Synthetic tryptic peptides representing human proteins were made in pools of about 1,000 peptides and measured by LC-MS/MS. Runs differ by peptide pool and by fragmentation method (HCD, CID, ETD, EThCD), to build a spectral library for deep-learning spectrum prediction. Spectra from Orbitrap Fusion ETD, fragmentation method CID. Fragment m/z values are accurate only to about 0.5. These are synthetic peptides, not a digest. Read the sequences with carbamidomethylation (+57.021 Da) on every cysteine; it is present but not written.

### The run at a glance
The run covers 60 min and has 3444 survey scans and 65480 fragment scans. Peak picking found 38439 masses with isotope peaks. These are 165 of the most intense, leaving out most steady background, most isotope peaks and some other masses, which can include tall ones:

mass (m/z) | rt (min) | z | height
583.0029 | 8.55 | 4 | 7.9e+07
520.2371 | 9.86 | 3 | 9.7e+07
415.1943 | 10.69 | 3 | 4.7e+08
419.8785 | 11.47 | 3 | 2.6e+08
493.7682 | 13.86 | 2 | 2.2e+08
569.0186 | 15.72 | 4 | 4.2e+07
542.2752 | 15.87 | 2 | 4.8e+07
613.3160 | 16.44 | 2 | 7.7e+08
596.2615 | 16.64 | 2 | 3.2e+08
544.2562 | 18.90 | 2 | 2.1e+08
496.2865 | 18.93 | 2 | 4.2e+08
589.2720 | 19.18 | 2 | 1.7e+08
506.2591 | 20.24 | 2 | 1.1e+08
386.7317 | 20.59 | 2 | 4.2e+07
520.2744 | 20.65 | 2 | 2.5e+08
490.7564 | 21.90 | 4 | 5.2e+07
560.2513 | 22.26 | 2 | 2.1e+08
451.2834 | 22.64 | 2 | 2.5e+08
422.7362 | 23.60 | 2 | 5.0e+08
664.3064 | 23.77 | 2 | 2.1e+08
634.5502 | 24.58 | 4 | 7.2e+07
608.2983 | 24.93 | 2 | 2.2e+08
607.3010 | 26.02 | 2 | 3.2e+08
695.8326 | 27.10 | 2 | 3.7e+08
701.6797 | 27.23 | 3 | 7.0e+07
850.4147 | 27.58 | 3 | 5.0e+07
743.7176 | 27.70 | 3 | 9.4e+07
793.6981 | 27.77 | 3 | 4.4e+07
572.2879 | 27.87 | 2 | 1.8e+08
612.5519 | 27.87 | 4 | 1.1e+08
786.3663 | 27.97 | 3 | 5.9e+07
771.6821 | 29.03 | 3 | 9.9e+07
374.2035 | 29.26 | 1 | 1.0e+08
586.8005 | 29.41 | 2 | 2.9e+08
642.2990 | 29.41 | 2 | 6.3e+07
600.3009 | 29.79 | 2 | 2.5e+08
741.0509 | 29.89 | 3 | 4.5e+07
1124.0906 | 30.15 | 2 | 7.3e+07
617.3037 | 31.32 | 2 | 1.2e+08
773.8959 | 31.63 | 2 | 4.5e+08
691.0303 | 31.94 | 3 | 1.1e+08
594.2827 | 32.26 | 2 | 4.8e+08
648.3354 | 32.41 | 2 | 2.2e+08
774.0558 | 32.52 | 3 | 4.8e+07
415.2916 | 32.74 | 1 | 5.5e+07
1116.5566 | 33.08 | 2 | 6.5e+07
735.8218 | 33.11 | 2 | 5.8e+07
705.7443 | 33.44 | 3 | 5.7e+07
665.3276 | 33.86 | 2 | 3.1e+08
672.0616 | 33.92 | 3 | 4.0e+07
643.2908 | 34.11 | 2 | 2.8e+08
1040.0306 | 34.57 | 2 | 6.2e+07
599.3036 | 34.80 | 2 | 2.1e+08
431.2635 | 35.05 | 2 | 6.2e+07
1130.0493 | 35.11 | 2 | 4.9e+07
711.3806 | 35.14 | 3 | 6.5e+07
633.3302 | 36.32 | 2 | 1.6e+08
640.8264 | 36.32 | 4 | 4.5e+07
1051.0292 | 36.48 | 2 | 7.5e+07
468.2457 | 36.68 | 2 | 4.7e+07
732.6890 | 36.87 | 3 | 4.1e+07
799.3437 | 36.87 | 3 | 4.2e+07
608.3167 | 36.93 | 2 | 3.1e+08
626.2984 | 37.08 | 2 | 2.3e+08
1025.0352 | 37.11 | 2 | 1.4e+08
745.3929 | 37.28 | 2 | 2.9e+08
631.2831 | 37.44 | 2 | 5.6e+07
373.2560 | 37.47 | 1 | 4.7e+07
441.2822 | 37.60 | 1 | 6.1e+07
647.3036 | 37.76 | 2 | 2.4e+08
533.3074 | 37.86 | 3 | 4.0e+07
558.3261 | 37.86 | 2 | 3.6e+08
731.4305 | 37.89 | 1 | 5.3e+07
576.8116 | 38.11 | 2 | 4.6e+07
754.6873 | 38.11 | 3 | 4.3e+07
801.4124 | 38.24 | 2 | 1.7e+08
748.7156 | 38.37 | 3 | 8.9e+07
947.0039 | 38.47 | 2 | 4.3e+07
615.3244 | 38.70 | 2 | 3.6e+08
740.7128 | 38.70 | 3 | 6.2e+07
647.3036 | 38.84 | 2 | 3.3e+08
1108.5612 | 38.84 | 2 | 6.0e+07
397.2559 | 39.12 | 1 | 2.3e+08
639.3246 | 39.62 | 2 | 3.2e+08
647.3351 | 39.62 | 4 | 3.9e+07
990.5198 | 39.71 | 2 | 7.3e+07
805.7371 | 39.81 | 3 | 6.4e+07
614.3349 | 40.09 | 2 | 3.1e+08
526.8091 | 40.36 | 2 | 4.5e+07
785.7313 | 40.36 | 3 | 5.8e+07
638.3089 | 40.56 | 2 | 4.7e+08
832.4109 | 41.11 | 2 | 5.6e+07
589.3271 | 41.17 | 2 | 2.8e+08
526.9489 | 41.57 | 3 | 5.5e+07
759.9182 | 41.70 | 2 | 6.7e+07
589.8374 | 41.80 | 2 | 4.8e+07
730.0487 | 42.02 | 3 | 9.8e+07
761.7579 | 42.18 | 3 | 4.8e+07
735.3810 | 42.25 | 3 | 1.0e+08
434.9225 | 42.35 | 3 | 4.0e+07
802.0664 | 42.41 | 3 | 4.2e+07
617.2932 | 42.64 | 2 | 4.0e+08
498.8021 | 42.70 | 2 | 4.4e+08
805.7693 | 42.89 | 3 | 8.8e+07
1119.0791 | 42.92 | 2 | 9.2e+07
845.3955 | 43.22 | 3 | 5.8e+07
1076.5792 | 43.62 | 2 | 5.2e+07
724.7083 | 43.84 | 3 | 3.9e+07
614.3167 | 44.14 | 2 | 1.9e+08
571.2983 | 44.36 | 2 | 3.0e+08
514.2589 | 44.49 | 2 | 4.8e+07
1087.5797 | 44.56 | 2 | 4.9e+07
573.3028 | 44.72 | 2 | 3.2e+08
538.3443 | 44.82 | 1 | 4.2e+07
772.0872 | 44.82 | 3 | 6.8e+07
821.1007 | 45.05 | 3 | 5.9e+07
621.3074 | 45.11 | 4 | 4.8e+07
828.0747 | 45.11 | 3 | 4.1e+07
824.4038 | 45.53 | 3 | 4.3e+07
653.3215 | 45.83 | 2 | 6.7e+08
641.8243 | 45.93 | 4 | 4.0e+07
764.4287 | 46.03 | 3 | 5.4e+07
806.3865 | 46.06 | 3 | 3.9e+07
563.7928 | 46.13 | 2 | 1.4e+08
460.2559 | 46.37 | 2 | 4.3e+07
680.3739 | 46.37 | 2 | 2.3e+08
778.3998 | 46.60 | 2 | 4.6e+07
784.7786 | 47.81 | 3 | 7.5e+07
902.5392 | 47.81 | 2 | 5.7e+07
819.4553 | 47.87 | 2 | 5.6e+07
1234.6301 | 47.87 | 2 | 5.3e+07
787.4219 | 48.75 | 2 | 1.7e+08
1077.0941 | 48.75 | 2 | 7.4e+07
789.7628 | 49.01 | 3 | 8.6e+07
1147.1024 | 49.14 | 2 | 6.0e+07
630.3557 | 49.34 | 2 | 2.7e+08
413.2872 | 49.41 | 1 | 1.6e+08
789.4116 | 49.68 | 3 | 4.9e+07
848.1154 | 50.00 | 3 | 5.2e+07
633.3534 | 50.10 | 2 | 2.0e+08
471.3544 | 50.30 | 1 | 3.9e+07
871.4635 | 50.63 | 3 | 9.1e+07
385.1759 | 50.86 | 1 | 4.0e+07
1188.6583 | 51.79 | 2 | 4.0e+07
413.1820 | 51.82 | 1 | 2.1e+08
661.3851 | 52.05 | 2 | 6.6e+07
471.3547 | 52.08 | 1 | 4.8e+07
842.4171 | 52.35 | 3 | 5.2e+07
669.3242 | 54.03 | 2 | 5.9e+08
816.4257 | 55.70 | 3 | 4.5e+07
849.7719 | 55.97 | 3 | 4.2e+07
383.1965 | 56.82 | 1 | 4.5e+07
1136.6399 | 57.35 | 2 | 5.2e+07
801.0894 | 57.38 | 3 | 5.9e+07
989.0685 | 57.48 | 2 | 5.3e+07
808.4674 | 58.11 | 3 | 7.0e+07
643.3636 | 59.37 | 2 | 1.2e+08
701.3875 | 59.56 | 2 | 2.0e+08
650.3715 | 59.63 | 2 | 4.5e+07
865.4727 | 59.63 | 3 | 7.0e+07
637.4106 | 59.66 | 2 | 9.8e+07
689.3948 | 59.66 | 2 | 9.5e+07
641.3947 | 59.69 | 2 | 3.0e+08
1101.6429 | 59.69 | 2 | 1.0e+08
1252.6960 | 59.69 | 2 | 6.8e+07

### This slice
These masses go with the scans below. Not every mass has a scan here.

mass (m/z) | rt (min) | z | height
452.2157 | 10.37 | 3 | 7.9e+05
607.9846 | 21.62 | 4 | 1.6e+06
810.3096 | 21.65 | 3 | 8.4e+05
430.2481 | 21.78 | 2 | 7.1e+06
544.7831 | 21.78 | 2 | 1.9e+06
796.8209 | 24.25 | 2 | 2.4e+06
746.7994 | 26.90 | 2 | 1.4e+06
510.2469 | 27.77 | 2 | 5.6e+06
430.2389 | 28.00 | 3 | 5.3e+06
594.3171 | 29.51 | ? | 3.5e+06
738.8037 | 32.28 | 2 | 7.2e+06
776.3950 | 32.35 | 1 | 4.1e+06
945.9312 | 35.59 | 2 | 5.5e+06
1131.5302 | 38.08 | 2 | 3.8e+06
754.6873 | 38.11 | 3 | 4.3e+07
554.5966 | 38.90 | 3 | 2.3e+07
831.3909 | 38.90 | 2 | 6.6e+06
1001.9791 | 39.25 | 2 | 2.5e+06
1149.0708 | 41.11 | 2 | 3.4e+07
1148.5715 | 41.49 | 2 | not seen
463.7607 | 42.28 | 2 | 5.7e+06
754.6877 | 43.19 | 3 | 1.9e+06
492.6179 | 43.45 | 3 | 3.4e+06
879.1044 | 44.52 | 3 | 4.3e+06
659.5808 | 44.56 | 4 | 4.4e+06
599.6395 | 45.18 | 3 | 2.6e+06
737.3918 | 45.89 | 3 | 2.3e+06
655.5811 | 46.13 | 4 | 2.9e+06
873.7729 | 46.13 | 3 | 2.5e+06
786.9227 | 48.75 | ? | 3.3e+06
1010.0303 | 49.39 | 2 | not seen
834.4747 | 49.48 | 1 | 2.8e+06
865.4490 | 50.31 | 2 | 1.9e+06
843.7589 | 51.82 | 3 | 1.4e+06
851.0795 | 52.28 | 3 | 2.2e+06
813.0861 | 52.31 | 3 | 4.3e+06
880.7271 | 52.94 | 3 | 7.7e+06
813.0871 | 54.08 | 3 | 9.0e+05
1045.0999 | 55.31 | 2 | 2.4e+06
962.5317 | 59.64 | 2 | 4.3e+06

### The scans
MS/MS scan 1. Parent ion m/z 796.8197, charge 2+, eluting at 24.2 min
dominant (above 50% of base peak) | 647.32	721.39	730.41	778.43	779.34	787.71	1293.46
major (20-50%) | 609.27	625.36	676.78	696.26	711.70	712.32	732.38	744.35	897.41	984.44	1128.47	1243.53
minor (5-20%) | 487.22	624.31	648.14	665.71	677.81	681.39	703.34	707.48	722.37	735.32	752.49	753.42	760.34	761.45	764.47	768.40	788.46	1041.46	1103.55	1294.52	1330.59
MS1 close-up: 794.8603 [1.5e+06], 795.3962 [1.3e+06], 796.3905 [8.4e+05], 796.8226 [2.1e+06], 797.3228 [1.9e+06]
Shortlist:
1. GLEPEHSFSGSDSED [confident, 99%]
Annotation: y6 (609.27), y7 (696.26), y12 (1293.46), y12 2+ (647.32), y13 2+ (711.70), y14 2+ (768.40), b8 (897.41), b9 (984.44), b10 (1041.46), b11 (1128.47), b12 (1243.53), b13 (1330.59), b14 2+ (730.41), b7-H2O (732.38), precursor-H2O 2+ (787.71), y12 13C (1294.52)

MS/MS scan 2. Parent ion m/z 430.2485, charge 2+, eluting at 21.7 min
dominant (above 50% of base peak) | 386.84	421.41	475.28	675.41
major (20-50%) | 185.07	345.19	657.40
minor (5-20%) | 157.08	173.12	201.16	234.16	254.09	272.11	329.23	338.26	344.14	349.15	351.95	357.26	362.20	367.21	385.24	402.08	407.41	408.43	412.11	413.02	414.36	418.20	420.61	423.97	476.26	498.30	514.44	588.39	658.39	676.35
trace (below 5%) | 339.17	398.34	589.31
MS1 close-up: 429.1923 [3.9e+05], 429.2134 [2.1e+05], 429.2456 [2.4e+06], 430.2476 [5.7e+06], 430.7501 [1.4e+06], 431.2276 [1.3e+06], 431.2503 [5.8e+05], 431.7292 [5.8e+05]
Shortlist:
1. SPSILQSK [confident, 99%]
Annotation: y2 (234.16), y3 (362.20), y4 (475.28), y5 (588.39), y6 (675.41), y6 2+ (338.26), y7 2+ (386.84), b2 (185.07), b3 (272.11), b4 (385.24), b5 (498.30), y3-H2O (344.14), y3-NH3 (345.19), y6-H2O (657.40), y6-H2O 2+ (329.23), b3-H2O (254.09), b4-H2O (367.21), a2 (157.08), a4 (357.26), precursor-H2O 2+ (421.41), y4 13C (476.26), y5 13C (589.31), y6 13C (676.35)

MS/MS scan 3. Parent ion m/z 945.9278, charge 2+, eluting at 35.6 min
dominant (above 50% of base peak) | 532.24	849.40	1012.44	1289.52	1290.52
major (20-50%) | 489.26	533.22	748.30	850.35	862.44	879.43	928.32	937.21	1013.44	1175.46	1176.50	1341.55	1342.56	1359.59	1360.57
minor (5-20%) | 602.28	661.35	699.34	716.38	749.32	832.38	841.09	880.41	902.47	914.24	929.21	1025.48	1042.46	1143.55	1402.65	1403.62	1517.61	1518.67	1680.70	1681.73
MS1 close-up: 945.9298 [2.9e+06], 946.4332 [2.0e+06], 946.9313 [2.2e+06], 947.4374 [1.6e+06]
Shortlist:
1. PIYDINYYTSEPCQK [probable, 90%]
Annotation: y4 (532.24), y5 (661.35), y6 (748.30), y7 (849.40), y8 (1012.44), y9 (1175.46), y10 (1289.52), y11 (1402.65), y12 (1517.61), y13 (1680.70), y13 2+ (841.09), b4 (489.26), b5 (602.28), b6 (716.38), b7 (879.43), b8 (1042.46), b9 (1143.55), b11 (1359.59), y7-NH3 (832.38), b6-NH3 (699.34), b7-NH3 (862.44), b8-NH3 (1025.48), b11-H2O (1341.55), b11-NH3 (1342.56), precursor-H2O 2+ (937.21), y4 13C (533.22), y6 13C (749.32), y7 13C (850.35), b7 13C (880.41), y8 13C (1013.44), y9 13C (1176.50), y10 13C (1290.52), b11 13C (1360.57), y11 13C (1403.62), y12 13C (1518.67), y13 13C (1681.73)

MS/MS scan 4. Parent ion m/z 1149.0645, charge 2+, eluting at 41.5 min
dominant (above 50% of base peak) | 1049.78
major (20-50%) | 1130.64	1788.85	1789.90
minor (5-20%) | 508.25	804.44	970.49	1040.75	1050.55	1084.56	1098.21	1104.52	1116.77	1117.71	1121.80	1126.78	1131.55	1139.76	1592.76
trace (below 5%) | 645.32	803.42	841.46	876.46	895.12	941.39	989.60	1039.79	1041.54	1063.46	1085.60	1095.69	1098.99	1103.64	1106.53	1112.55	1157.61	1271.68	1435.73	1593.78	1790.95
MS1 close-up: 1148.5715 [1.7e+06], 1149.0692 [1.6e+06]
Shortlist:
1. TPPPDPVGTYNPACALALNEAK selected as M+1 [probable, 85%]
2. anything else [unlikely, 15%]
Annotation: y6 (645.32), y9 (989.60), y11 (1157.61), y12 (1271.68), y15 (1592.76), y17 (1788.85), y17 2+ (895.12), y20 2+ (1049.78), y21 2+ (1098.21), b5 (508.25), y20-H2O 2+ (1040.75), precursor-H2O 2+ (1139.76), y15 13C (1593.78), y17 13C (1789.90)

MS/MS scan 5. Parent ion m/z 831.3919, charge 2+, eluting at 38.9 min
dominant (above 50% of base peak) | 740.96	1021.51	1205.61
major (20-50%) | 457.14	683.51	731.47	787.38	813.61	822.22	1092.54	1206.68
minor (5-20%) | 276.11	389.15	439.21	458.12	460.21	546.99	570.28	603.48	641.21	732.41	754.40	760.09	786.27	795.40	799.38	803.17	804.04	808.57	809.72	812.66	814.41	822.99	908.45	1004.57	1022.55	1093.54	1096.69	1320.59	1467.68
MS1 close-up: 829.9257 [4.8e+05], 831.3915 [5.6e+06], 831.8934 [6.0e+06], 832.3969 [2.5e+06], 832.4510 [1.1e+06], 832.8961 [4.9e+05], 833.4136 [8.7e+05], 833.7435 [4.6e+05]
Shortlist:
1. GHFNTTHLLALCDY [confident, 99%]
Annotation: y3 (457.14), y4 (570.28), y5 (641.21), y6 (754.40), y11 (1320.59), y12 (1467.68), y13 2+ (803.17), b7 (795.40), b8 (908.45), b9 (1021.51), b10 (1092.54), b10 2+ (546.99), b11 (1205.61), b11 2+ (603.48), b12 2+ (683.51), b13 2+ (740.96), b4-NH3 (439.21), precursor-H2O 2+ (822.22), y3 13C (458.12), b9 13C (1022.55), b10 13C (1093.54)

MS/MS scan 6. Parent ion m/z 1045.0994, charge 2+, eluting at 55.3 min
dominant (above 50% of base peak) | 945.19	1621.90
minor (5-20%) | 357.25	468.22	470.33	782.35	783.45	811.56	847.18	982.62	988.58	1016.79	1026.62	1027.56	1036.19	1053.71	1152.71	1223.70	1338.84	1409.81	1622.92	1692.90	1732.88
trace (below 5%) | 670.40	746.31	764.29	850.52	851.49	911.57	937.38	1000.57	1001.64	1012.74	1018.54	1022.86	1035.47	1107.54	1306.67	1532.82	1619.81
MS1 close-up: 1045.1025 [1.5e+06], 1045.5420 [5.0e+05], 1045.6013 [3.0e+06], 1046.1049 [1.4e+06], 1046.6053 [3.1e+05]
Shortlist:
1. SPVAPDADAVAAQILSLLPLK [possible, 60%]
2. anything else [possible, 40%]
Annotation: y3 (357.25), y4 (470.33), y6 (670.40), b14 (1306.67), b18 (1732.88), precursor-H2O 2+ (1036.19)

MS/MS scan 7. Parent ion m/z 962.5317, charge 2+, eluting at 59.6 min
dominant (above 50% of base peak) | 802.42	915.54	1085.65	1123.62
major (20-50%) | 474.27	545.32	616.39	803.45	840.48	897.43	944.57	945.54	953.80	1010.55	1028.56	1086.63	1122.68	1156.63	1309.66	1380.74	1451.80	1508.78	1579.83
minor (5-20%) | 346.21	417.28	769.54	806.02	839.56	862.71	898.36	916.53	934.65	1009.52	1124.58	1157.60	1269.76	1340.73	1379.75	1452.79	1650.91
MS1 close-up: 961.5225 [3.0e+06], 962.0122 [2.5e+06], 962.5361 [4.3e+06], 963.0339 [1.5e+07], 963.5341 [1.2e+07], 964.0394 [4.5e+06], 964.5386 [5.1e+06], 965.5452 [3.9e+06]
Shortlist:
1. EQALAAALAGILWAAGAAQK [probable, 90%]
Annotation: y3 (346.21), y4 (417.28), y5 (474.27), y6 (545.32), y7 (616.39), y8 (802.42), y9 (915.54), y10 (1028.56), y11 (1085.65), y12 (1156.63), y13 (1269.76), y14 (1340.73), b9 (839.56), b11 (1009.52), b12 (1122.68), b14 (1379.75), y9-H2O (897.43), precursor-H2O 2+ (953.80), y8 13C (803.45), y9-H2O 13C (898.36), y9 13C (916.53), y11 13C (1086.63), y12 13C (1157.60)

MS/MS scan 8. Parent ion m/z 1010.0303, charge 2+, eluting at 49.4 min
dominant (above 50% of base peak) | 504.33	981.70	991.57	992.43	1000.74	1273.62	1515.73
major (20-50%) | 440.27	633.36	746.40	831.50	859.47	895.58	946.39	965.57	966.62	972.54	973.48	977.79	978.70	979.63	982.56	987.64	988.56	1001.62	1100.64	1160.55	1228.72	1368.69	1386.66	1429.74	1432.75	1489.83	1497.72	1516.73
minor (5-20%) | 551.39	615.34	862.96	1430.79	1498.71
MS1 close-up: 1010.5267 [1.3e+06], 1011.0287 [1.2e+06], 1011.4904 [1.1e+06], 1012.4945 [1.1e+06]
Shortlist:
1. LEDTAGGFQQLLLEPM[Oxidation]LK [confident, 99%]
Annotation: y4 (504.33), y5 (633.36), y6 (746.40), y7 (859.47), y8 (972.54), y9 (1100.64), y10 (1228.72), y12 (1432.75), y13 (1489.83), y15 2+ (831.50), b11 (1160.55), b12 (1273.62), b13 (1386.66), b14 (1515.73), b13-H2O (1368.69), b14-H2O (1497.72), y5-H2O or y10 2+ (615.34), precursor-H2O 2+ (1000.74), b14 13C (1516.73)

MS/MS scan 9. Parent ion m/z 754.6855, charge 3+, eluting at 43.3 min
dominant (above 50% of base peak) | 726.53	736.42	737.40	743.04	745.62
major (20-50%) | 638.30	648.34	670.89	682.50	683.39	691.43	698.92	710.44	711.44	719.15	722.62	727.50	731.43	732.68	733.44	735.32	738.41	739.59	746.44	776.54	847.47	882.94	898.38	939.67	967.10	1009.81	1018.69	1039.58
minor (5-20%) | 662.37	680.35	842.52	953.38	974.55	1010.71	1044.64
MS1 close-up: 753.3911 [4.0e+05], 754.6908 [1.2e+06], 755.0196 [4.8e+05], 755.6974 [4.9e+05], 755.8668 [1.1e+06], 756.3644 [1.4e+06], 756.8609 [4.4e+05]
Shortlist:
1. ALEAALAAGLHDACYSSDEAAR [confident, 99%]
Annotation: y6 (648.34), y7 (735.32), y8 (898.38), y12 2+ (691.43), y14 2+ (776.54), y16 2+ (847.47), y18 2+ (939.67), y20 2+ (1039.58), b8 (711.44), b11 (1018.69), b21 2+ (1044.64)

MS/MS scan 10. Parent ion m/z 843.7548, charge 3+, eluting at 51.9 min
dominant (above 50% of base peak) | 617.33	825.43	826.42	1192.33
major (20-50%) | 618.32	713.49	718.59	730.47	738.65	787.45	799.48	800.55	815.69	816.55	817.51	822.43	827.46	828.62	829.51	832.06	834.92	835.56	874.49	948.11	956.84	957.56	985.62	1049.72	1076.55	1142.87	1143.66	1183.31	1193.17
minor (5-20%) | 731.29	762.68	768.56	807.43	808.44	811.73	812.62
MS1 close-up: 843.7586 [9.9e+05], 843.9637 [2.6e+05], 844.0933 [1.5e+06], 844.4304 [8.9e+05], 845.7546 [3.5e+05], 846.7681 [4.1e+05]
Shortlist:
1. LLPCHWVLDATFSDGSLGQWVK [probable, 90%]
Annotation: y5 (617.33), y6 (730.47), y7 (817.51), y8 (874.49), y10 (1076.55), y20 3+ (768.56), b6 (807.43), b14 2+ (828.62), b17 2+ (956.84), b18 2+ (985.62), b19 2+ (1049.72), b20 2+ (1142.87), b21 2+ (1192.33), y7-H2O (799.48), b12-H2O 2+ (718.59), b17-H2O 2+ (948.11), b21-H2O 2+ (1183.31), y5 13C (618.32)

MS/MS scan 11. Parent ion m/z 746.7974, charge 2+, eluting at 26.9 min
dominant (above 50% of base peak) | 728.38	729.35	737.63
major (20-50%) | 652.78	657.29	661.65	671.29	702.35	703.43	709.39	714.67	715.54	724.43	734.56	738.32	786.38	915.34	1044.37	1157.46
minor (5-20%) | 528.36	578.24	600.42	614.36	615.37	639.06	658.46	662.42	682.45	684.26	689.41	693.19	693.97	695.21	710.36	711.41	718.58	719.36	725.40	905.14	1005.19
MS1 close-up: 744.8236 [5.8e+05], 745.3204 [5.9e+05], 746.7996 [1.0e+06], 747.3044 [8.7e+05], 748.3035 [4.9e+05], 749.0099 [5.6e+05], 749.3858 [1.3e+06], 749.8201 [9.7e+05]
Shortlist:
1. M[Oxidation]GMIEEEESDHLG [possible, 55%]
2. MGM[Oxidation]IEEEESDHLG [possible, 45%]
The fragments leave the site open.
Annotation, taking the likeliest candidate: y5 (528.36), y6 (657.29), y7 (786.38), y8 (915.34), y9 (1044.37), y10 (1157.46), b5 (578.24), b11 2+ (652.78), precursor-H2O 2+ (737.63), y6 13C (658.46)

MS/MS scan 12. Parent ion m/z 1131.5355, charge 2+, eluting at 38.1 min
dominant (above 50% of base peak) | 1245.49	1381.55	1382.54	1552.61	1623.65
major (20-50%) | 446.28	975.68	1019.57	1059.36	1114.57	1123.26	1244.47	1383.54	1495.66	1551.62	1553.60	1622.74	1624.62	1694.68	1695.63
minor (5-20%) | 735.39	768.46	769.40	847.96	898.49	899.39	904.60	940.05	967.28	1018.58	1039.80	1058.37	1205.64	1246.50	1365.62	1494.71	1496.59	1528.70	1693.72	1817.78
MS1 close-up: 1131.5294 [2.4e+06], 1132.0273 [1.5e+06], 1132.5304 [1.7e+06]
The same neutral mass as scan 9, in a different charge state, but 5 min earlier. The peaks in common include scan 9's b11, y7, y8 and y20 2+.
Shortlist:
1. ALEAALAAGLHDACYSSDEAAR [probable, 90%]
Annotation: y4 (446.28), y7 (735.39), y8 (898.49), y9 (1058.37), y11 (1244.47), y12 (1381.55), y13 (1494.71), y14 (1551.62), y15 (1622.74), y16 (1693.72), y20 2+ (1039.80), b9 (768.46), b11 (1018.58)

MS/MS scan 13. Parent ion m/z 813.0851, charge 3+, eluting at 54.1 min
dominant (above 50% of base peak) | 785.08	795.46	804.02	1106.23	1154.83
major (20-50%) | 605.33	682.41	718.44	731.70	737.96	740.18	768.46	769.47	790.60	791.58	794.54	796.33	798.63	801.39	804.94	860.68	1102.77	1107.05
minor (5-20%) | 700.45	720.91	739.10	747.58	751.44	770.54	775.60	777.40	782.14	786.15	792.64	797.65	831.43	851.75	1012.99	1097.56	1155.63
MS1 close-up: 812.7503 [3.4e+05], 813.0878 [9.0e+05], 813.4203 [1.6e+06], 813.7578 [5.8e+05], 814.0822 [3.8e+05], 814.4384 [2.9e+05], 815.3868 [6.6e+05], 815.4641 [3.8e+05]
Shortlist:
1. LIWTEDGHSYIYQLLNSGLSK [probable, 90%]
Annotation: y6 (605.33), y7 (718.44), y8 (831.43), y18 2+ (1012.99), y19 2+ (1106.23), y19 3+ (737.96), y20 3+ (775.60), b13 2+ (804.02), b14 2+ (860.68), b19 2+ (1102.77)

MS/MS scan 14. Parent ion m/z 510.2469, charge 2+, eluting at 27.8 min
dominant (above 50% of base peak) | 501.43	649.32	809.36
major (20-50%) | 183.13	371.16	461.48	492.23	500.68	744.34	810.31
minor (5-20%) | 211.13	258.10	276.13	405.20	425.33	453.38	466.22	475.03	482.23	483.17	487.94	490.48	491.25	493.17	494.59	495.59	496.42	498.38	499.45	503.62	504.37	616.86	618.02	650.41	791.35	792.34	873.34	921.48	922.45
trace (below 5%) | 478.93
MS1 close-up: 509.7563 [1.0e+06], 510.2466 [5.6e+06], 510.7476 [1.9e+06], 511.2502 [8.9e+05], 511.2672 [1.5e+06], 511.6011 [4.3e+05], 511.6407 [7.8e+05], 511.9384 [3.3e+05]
Shortlist:
1. PICPFEEK [confident, 99%]
Annotation: y2 (276.13), y3 (405.20), y5 (649.32), y6 (809.36), y7 (922.45), b2 (211.13), b3 (371.16), b6 (744.34), b7 (873.34), y2-H2O (258.10), y6-H2O (791.35), y6-NH3 (792.34), a2 (183.13), precursor-H2O 2+ (501.43), y5 13C (650.41), y6 13C (810.31)

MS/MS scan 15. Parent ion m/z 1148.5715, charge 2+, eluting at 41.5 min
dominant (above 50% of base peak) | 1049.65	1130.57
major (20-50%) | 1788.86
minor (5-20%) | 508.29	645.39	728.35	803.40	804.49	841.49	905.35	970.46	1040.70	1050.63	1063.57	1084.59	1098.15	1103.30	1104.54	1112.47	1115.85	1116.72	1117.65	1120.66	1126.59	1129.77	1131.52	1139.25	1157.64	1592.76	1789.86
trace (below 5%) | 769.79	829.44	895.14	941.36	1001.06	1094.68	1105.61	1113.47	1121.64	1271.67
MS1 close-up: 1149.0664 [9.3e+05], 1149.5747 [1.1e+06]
Shortlist:
1. TPPPDPVGTYNPACALALNEAK [probable, 90%]
Annotation: y6 (645.39), y8 (829.44), y11 (1157.64), y12 (1271.67), y15 (1592.76), y17 (1788.86), y17 2+ (895.14), y19 2+ (1001.06), y20 2+ (1049.65), y21 2+ (1098.15), b5 (508.29), y20-H2O 2+ (1040.70), y17 13C (1789.86)

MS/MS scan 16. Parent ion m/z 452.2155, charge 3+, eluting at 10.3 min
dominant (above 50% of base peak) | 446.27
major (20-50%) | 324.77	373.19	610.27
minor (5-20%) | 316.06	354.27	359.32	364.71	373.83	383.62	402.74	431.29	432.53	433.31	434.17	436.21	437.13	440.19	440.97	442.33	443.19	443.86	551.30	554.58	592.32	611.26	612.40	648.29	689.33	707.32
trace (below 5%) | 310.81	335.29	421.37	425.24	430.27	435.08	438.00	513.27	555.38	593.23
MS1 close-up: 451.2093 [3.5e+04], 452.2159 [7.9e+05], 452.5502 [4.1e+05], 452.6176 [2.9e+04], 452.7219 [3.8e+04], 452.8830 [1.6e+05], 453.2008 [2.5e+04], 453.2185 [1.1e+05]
Shortlist:
1. MGHQPPPPTQQH [probable, 90%]
Annotation: y4 (513.27), y5 (610.27), y6 (707.32), y6 2+ (354.27), b5 (551.30), b6 (648.29), b6 2+ (324.77), b7 2+ (373.19), y5-H2O (592.32), y8-H2O 2+ (442.33), b4-H2O (436.21), precursor-H2O 3+ (446.27), y5 13C (611.26)

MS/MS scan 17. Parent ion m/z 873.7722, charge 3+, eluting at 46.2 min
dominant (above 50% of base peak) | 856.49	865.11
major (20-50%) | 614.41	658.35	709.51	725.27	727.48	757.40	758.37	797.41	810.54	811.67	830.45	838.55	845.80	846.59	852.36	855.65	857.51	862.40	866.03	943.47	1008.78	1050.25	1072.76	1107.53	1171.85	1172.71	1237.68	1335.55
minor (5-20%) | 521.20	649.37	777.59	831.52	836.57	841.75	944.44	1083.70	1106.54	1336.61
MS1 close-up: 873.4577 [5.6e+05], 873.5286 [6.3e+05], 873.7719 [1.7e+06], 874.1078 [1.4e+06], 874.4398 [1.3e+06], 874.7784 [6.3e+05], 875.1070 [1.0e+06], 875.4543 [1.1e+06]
Shortlist:
1. STTWKLNNLLLNDYWVHNEMK [confident, 99%]
Annotation: y4 (521.20), y5 (658.35), y6 (757.40), y7 (943.47), y8 (1106.54), y10 (1335.55), y11 2+ (725.27), y16 2+ (1008.78), y17 2+ (1072.76), y18 3+ (777.59), b17 2+ (1050.25), b18 2+ (1107.53), b19 2+ (1171.85), y6 13C (758.37), y7 13C (944.44), y10 13C (1336.61)

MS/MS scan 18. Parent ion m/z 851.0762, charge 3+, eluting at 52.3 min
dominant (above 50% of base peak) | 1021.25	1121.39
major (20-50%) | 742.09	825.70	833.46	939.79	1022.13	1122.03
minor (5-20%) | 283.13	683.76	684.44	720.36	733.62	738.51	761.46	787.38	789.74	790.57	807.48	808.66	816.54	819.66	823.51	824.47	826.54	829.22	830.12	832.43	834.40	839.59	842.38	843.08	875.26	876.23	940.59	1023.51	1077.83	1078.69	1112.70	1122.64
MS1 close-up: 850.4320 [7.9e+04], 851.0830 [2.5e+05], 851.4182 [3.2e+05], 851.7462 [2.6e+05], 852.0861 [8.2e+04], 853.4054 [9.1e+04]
Shortlist:
1. YFSLYEVALVTQGGFDYAHSQR [probable, 90%]
Annotation: y6 (761.46), y8 (1023.51), y12 2+ (683.76), y13 2+ (733.62), y14 2+ (789.74), y15 2+ (825.70), y16 2+ (875.26), y17 2+ (939.79), y18 2+ (1021.25), y19 2+ (1077.83), y20 2+ (1121.39), y15-H2O 2+ (816.54), a2 (283.13)

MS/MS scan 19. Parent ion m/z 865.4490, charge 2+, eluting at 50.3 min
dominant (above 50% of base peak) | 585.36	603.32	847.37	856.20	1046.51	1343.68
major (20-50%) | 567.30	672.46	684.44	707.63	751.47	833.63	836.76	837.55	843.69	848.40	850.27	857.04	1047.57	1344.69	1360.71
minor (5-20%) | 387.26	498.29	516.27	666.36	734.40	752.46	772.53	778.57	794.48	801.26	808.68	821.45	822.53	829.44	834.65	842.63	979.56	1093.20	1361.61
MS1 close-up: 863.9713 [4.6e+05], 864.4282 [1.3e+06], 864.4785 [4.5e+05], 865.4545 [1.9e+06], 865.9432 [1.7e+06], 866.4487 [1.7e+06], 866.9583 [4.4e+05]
Shortlist:
1. VSEAPSLPVVFIDGHY [probable, 90%]
Annotation: y6 (751.47), y7 (850.27), y9 (1046.51), y12 (1343.68), y12 2+ (672.46), y13 2+ (707.63), y14 2+ (772.53), b4 (387.26), b7 (684.44), b10 (979.56), b7-H2O (666.36), precursor-H2O 2+ (856.20), y9 13C (1047.57), y12 13C (1344.69)

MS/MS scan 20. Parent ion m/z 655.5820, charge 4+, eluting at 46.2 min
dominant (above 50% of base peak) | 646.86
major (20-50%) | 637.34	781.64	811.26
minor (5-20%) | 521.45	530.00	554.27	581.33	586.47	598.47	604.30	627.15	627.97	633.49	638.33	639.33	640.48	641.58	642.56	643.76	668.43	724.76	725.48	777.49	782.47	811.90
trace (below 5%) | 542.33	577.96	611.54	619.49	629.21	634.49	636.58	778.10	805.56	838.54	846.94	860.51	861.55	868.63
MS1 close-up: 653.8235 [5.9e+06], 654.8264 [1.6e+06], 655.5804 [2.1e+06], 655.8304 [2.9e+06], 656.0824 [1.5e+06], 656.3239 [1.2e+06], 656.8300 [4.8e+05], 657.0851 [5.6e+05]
Shortlist:
1. STTWKLNNLLLNDYWVHNEMK [confident, 99%]
Annotation: y11 2+ (724.76), y19 3+ (811.26), b5 (604.30), y12 2+ or b19 3+ (781.64)

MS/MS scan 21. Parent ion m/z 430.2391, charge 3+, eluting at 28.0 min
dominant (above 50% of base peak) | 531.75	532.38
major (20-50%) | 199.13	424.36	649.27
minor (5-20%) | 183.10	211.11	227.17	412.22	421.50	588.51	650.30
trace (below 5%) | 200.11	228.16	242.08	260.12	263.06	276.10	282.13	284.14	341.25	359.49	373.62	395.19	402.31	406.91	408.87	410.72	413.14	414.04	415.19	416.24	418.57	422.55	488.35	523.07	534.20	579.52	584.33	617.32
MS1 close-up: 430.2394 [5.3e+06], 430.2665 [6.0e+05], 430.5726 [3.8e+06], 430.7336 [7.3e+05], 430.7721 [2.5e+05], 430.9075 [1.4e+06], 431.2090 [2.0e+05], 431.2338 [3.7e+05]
Shortlist:
1. LISQEALLHQH [confident, 99%]
Annotation: y2 (284.14), y9 2+ (531.75), y10 2+ (588.51), b2 (227.17), y7-H2O 2+ (415.19), a2 (199.13)

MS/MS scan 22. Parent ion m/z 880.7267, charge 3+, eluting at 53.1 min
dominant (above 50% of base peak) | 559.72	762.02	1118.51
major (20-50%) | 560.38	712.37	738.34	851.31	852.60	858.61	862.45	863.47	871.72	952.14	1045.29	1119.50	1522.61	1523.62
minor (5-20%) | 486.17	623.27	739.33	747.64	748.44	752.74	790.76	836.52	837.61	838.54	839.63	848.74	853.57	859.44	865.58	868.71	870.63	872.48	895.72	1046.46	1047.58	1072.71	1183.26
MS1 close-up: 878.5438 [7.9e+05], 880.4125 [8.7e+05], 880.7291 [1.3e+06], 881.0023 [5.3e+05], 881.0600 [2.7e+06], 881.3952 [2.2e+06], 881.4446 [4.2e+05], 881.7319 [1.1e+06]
Shortlist:
1. DCEFWYSLHGQVPGLLDWDM[Oxidation]R [confident, 98%]
Annotation: y4 (623.27), y6 (851.31), y9 (1118.51), y9 2+ (559.72), y15 2+ (870.63), y17 2+ (1045.29), y19 2+ (1183.26), b11 2+ (712.37), b12 (1522.61), b12 2+ (762.02), b15 2+ (895.72), b12-H2O 2+ (752.74), y5 or b5 (738.34), y16 2+ or b16 2+ (952.14), y9 13C (1119.50), b12 13C (1523.62)

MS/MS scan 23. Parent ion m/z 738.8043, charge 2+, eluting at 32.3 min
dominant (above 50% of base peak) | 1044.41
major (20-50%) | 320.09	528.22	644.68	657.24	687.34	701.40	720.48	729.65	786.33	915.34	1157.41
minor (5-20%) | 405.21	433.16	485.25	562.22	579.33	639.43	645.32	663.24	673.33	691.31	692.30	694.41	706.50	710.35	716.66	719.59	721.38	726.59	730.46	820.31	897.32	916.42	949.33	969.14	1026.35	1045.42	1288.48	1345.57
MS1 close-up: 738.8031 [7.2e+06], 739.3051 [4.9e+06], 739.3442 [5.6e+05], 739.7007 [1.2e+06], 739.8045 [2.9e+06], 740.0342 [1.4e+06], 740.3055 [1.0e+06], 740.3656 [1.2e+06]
Shortlist:
1. MGMIEEEESDHLG [confident, 99%]
Annotation: y5 (528.22), y6 (657.24), y7 (786.33), y8 (915.34), y9 (1044.41), y10 (1157.41), y10 2+ (579.33), y12 (1345.57), b3 (320.09), b4 (433.16), b5 (562.22), b6 (691.31), b7 (820.31), b8 (949.33), b12 2+ (701.40), y8-H2O (897.32), y9-H2O (1026.35), a4 (405.21), a6 (663.24), y11 2+ or b11 2+ (644.68), y12 2+ or b6-H2O (673.33), y11 or b11 (1288.48), precursor-H2O 2+ (729.65), y8 13C (916.42), y9 13C (1045.42)

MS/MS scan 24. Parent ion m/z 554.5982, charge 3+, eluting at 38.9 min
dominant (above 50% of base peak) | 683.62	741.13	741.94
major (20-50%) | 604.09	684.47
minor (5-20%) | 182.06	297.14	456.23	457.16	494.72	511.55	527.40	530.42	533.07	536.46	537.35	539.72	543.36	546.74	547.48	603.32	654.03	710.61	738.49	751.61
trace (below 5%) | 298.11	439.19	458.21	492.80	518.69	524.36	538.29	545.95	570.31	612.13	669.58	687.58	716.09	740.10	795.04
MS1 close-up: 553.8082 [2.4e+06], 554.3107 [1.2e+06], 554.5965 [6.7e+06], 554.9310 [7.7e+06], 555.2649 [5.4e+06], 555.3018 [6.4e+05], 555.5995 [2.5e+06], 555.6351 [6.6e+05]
The same neutral mass as scan 5, at another charge and at about the same time. Recurring here: scan 5's b10 2+, b11 2+, b12 2+, b13 2+, y3 and y4.
Shortlist:
1. GHFNTTHLLALCDY [confident, 99%]
Annotation: y1 (182.06), y2 (297.14), y3 (457.16), y4 (570.31), y10 2+ (604.09), b4 (456.23), b9 2+ (511.55), b10 2+ (546.74), b11 2+ (603.32), b12 2+ (683.62), b13 2+ (741.13), y3 13C (458.21)

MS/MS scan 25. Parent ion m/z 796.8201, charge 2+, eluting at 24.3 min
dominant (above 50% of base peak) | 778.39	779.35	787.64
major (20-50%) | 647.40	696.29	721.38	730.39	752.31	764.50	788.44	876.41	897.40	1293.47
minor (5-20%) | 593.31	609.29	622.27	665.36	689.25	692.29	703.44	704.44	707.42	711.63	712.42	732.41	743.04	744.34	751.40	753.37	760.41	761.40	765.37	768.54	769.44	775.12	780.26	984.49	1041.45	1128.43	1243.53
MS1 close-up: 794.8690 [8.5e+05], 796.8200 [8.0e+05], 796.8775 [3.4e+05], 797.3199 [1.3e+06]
Same precursor as scan 1 and at about the same time. Recurring here: that scan's b11, b12, b14 2+, y6, y7, y12, y12 2+ and y14 2+.
Shortlist:
1. GLEPEHSFSGSDSED [confident, 99%]
Annotation: y6 (609.29), y7 (696.29), y12 (1293.47), y12 2+ (647.40), y14 2+ (768.54), b8 (897.40), b9 (984.49), b10 (1041.45), b11 (1128.43), b12 (1243.53), b14 2+ (730.39), b7-H2O (732.41), precursor-H2O 2+ (787.64)

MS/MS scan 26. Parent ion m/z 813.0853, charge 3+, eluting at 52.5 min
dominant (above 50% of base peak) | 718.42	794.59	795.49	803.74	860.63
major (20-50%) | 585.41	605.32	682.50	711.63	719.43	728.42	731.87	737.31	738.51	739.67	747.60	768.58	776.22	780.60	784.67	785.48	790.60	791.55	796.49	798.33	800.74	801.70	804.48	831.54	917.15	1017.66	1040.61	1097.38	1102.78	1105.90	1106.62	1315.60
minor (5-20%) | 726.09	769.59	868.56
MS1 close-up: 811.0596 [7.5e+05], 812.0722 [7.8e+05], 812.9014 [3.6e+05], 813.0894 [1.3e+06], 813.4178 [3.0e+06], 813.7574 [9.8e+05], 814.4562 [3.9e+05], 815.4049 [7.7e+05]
The same precursor as scan 13, but 2 min earlier. Recurring here: scan 13's b13 2+, b14 2+, b19 2+, y6, y7, y8 and y19 2+.
Shortlist:
1. LIWTEDGHSYIYQLLNSGLSK [probable, 90%]
Annotation: y6 (605.32), y7 (718.42), y8 (831.54), y19 2+ (1105.90), b11 (1315.60), b12 2+ (739.67), b13 2+ (803.74), b14 2+ (860.63), b15 2+ (917.15), b17 2+ (1017.66), b19 2+ (1102.78), y7 13C (719.43)

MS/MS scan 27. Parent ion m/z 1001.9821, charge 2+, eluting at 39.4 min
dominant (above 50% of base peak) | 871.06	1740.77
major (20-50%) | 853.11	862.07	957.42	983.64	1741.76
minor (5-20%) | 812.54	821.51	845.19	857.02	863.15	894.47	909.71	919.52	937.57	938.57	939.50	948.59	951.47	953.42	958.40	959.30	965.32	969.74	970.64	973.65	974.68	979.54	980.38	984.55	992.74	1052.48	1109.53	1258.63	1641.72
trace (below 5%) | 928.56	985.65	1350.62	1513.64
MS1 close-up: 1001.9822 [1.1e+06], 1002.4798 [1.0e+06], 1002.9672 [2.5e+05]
Shortlist:
1. LAEGGSTEAHVGPGSYQVPF [confident, 99%]
Annotation: y8 (894.47), y9 (951.47), y12 (1258.63), b10 (953.42), b11 (1052.48), b12 (1109.53), b15 (1350.62), b16 (1513.64), b17 (1641.72), b17 2+ (821.51), b18 (1740.77), b18 2+ (871.06), b19 2+ (919.52), b18-H2O 2+ (862.07), precursor-H2O 2+ (992.74), b18 13C (1741.76)

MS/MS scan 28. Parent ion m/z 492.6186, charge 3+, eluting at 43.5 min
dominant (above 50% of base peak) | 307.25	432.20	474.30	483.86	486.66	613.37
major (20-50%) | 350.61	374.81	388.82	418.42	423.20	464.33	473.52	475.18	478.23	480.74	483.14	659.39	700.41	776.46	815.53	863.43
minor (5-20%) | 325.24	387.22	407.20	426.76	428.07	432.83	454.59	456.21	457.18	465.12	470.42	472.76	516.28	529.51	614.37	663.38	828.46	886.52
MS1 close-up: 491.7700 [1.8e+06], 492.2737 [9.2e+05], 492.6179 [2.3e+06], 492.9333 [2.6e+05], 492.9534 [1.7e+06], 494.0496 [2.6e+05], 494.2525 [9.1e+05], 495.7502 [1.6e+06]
Shortlist:
1. PAHLPFLSPEVLR [confident, 99%]
Annotation: y3 (387.22), y5 (613.37), y5 2+ (307.25), y6 (700.41), y6 2+ (350.61), y7 2+ (407.20), y9 2+ (529.51), b6 (663.38), b7 (776.46), b7 2+ (388.82), b8 (863.43), b8 2+ (432.20), b8-H2O 2+ (423.20), y8 2+ or b9 2+ (480.74), y4 or b5 (516.28), precursor-H2O 3+ (486.66), y5 13C (614.37)

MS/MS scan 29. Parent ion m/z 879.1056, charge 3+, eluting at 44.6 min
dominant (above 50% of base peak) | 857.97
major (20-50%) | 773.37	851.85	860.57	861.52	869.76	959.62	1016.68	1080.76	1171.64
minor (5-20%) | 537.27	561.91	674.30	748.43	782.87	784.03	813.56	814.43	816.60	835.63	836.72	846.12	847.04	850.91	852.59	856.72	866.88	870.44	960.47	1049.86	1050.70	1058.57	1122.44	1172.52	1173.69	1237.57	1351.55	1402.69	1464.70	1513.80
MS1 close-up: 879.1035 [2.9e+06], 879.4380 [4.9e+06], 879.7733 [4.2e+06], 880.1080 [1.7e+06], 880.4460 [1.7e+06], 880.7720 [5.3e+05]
Compared with scan 17, this peptide measures about 16.00 Da heavier. Shifted by that mass: scan 17's y4 to 537.27, y5 to 674.30, y6 to 773.37, y8 to 1122.44, y10 to 1351.55.
Shortlist:
1. STTWKLNNLLLNDYWVHNEM[Oxidation]K [confident, 99%]
Annotation: y4 (537.27), y5 (674.30), y6 (773.37), y8 (1122.44), y8 2+ (561.91), y9 (1237.57), y10 (1351.55), y11 (1464.70), y13 2+ (846.12), y16 2+ (1016.68), y17 2+ (1080.76), y18 3+ (782.87), y19 3+ (816.60), b9 (1058.57), b13 (1513.80), b13-H2O 2+ (748.43), b10 or b19 2+ (1171.64)

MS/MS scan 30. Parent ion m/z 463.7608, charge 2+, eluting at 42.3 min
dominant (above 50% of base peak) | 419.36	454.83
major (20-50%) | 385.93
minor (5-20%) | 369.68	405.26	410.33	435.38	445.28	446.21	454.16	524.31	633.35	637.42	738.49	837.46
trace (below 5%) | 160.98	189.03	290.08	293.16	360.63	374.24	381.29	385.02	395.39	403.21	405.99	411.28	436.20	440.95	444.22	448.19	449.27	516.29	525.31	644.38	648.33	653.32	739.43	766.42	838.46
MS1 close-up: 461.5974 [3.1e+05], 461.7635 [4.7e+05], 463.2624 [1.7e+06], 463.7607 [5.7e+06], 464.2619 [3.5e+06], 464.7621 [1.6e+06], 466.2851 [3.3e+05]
Shortlist:
1. GMTLLHLAA [confident, 99%]
Annotation: y5 (524.31), y6 (637.42), y7 (738.49), y7 2+ (369.68), y8 2+ (435.38), b2 (189.03), b3 (290.08), b4 (403.21), b5 (516.29), b6 (653.32), b7 (766.42), b8 (837.46), b8 2+ (419.36), b8-H2O 2+ (410.33), precursor-H2O 2+ (454.83), y5 13C (525.31), y7 13C (739.43), b8 13C (838.46)

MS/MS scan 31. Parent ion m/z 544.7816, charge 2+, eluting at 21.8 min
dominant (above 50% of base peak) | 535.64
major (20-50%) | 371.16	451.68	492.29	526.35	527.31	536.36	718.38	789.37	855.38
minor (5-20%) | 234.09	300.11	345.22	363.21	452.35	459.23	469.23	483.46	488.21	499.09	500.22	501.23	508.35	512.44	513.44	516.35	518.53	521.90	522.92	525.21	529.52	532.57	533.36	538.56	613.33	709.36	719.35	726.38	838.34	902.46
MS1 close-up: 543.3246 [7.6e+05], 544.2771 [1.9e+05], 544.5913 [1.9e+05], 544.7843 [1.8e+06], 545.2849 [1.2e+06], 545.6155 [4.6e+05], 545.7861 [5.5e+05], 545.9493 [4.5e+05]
Shortlist:
1. GEIANQLEKS [confident, 99%]
Annotation: y2 (234.09), y3 (363.21), y6 (718.38), y7 (789.37), y8 (902.46), y8 2+ (451.68), y9 2+ (516.35), b3 (300.11), b4 (371.16), b6 (613.33), b7 (726.38), b8 (855.38), b9 2+ (492.29), y3-H2O (345.22), y4-NH3 (459.23), b7-NH3 (709.36), b8-NH3 (838.34), precursor-H2O 2+ (535.64), y6 13C (719.35)

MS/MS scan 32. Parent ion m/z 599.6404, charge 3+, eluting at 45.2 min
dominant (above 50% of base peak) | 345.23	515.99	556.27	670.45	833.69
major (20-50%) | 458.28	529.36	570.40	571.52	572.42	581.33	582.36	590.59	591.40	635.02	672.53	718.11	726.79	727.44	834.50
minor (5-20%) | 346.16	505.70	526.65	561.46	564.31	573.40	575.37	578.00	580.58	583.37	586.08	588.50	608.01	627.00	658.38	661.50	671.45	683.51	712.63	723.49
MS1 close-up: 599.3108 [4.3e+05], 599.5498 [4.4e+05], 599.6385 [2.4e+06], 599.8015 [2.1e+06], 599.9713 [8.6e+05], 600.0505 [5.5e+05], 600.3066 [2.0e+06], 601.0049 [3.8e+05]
Shortlist:
1. SELEHSVDLEEALGRL [probable, 90%]
Annotation: y3 (345.23), y4 (458.28), y5 (529.36), y6 (658.38), b9 2+ (505.70), b10 2+ (570.40), b11 2+ (635.02), b13 2+ (726.79), b15 2+ (833.69), b15 3+ (556.27), b10-H2O 2+ (561.46)

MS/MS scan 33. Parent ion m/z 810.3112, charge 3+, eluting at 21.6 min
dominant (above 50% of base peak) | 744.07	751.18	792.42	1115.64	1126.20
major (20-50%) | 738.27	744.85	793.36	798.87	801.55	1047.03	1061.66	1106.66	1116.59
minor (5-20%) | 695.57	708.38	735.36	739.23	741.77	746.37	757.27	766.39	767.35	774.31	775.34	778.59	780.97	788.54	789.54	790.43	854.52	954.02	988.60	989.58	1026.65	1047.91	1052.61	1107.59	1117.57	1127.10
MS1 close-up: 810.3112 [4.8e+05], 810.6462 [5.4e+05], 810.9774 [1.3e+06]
Shortlist:
1. AQHDDSLSWTSCDHHESQEC [confident, 99%]
Annotation: y12 2+ (788.54), y16 2+ (989.58), y17 2+ (1047.03), y18 2+ (1115.64), b8 (854.52), b16 2+ (954.02), b18 2+ (1061.66), b19 2+ (1126.20), b19 3+ (751.18)

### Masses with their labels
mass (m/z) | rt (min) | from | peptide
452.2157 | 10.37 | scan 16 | MGHQPPPPTQQH
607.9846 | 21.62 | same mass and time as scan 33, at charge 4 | AQHDDSLSWTSCDHHESQEC
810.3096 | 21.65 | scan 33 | AQHDDSLSWTSCDHHESQEC
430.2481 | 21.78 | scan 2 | SPSILQSK
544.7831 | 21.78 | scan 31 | GEIANQLEKS
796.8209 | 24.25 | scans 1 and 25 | GLEPEHSFSGSDSED
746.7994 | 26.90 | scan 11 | M[Oxidation]GMIEEEESDHLG (site uncertain)
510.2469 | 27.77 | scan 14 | PICPFEEK
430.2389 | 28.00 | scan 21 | LISQEALLHQH
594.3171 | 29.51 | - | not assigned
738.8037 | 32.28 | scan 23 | MGMIEEEESDHLG
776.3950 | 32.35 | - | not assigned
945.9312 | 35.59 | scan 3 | PIYDINYYTSEPCQK
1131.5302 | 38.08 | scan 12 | ALEAALAAGLHDACYSSDEAAR
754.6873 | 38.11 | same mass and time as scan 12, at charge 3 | ALEAALAAGLHDACYSSDEAAR
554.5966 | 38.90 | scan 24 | GHFNTTHLLALCDY
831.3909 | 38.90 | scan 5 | GHFNTTHLLALCDY
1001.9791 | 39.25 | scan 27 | LAEGGSTEAHVGPGSYQVPF
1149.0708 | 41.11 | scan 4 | TPPPDPVGTYNPACALALNEAK selected as M+1
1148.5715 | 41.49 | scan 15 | TPPPDPVGTYNPACALALNEAK
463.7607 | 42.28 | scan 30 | GMTLLHLAA
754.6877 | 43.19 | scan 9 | ALEAALAAGLHDACYSSDEAAR
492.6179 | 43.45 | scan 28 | PAHLPFLSPEVLR
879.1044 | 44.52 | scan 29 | STTWKLNNLLLNDYWVHNEM[Oxidation]K
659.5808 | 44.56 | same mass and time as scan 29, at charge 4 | STTWKLNNLLLNDYWVHNEM[Oxidation]K
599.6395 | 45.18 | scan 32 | SELEHSVDLEEALGRL
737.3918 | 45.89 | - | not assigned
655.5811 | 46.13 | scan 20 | STTWKLNNLLLNDYWVHNEMK
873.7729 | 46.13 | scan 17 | STTWKLNNLLLNDYWVHNEMK
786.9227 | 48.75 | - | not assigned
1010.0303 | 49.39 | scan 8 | LEDTAGGFQQLLLEPM[Oxidation]LK
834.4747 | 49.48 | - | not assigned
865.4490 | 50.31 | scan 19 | VSEAPSLPVVFIDGHY
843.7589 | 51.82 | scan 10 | LLPCHWVLDATFSDGSLGQWVK
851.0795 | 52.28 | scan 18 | YFSLYEVALVTQGGFDYAHSQR
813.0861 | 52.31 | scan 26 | LIWTEDGHSYIYQLLNSGLSK
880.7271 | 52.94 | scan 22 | DCEFWYSLHGQVPGLLDWDM[Oxidation]R
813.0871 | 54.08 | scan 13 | LIWTEDGHSYIYQLLNSGLSK
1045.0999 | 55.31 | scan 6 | SPVAPDADAVAAQILSLLPLK (uncertain)
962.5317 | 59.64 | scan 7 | EQALAAALAGILWAAGAAQK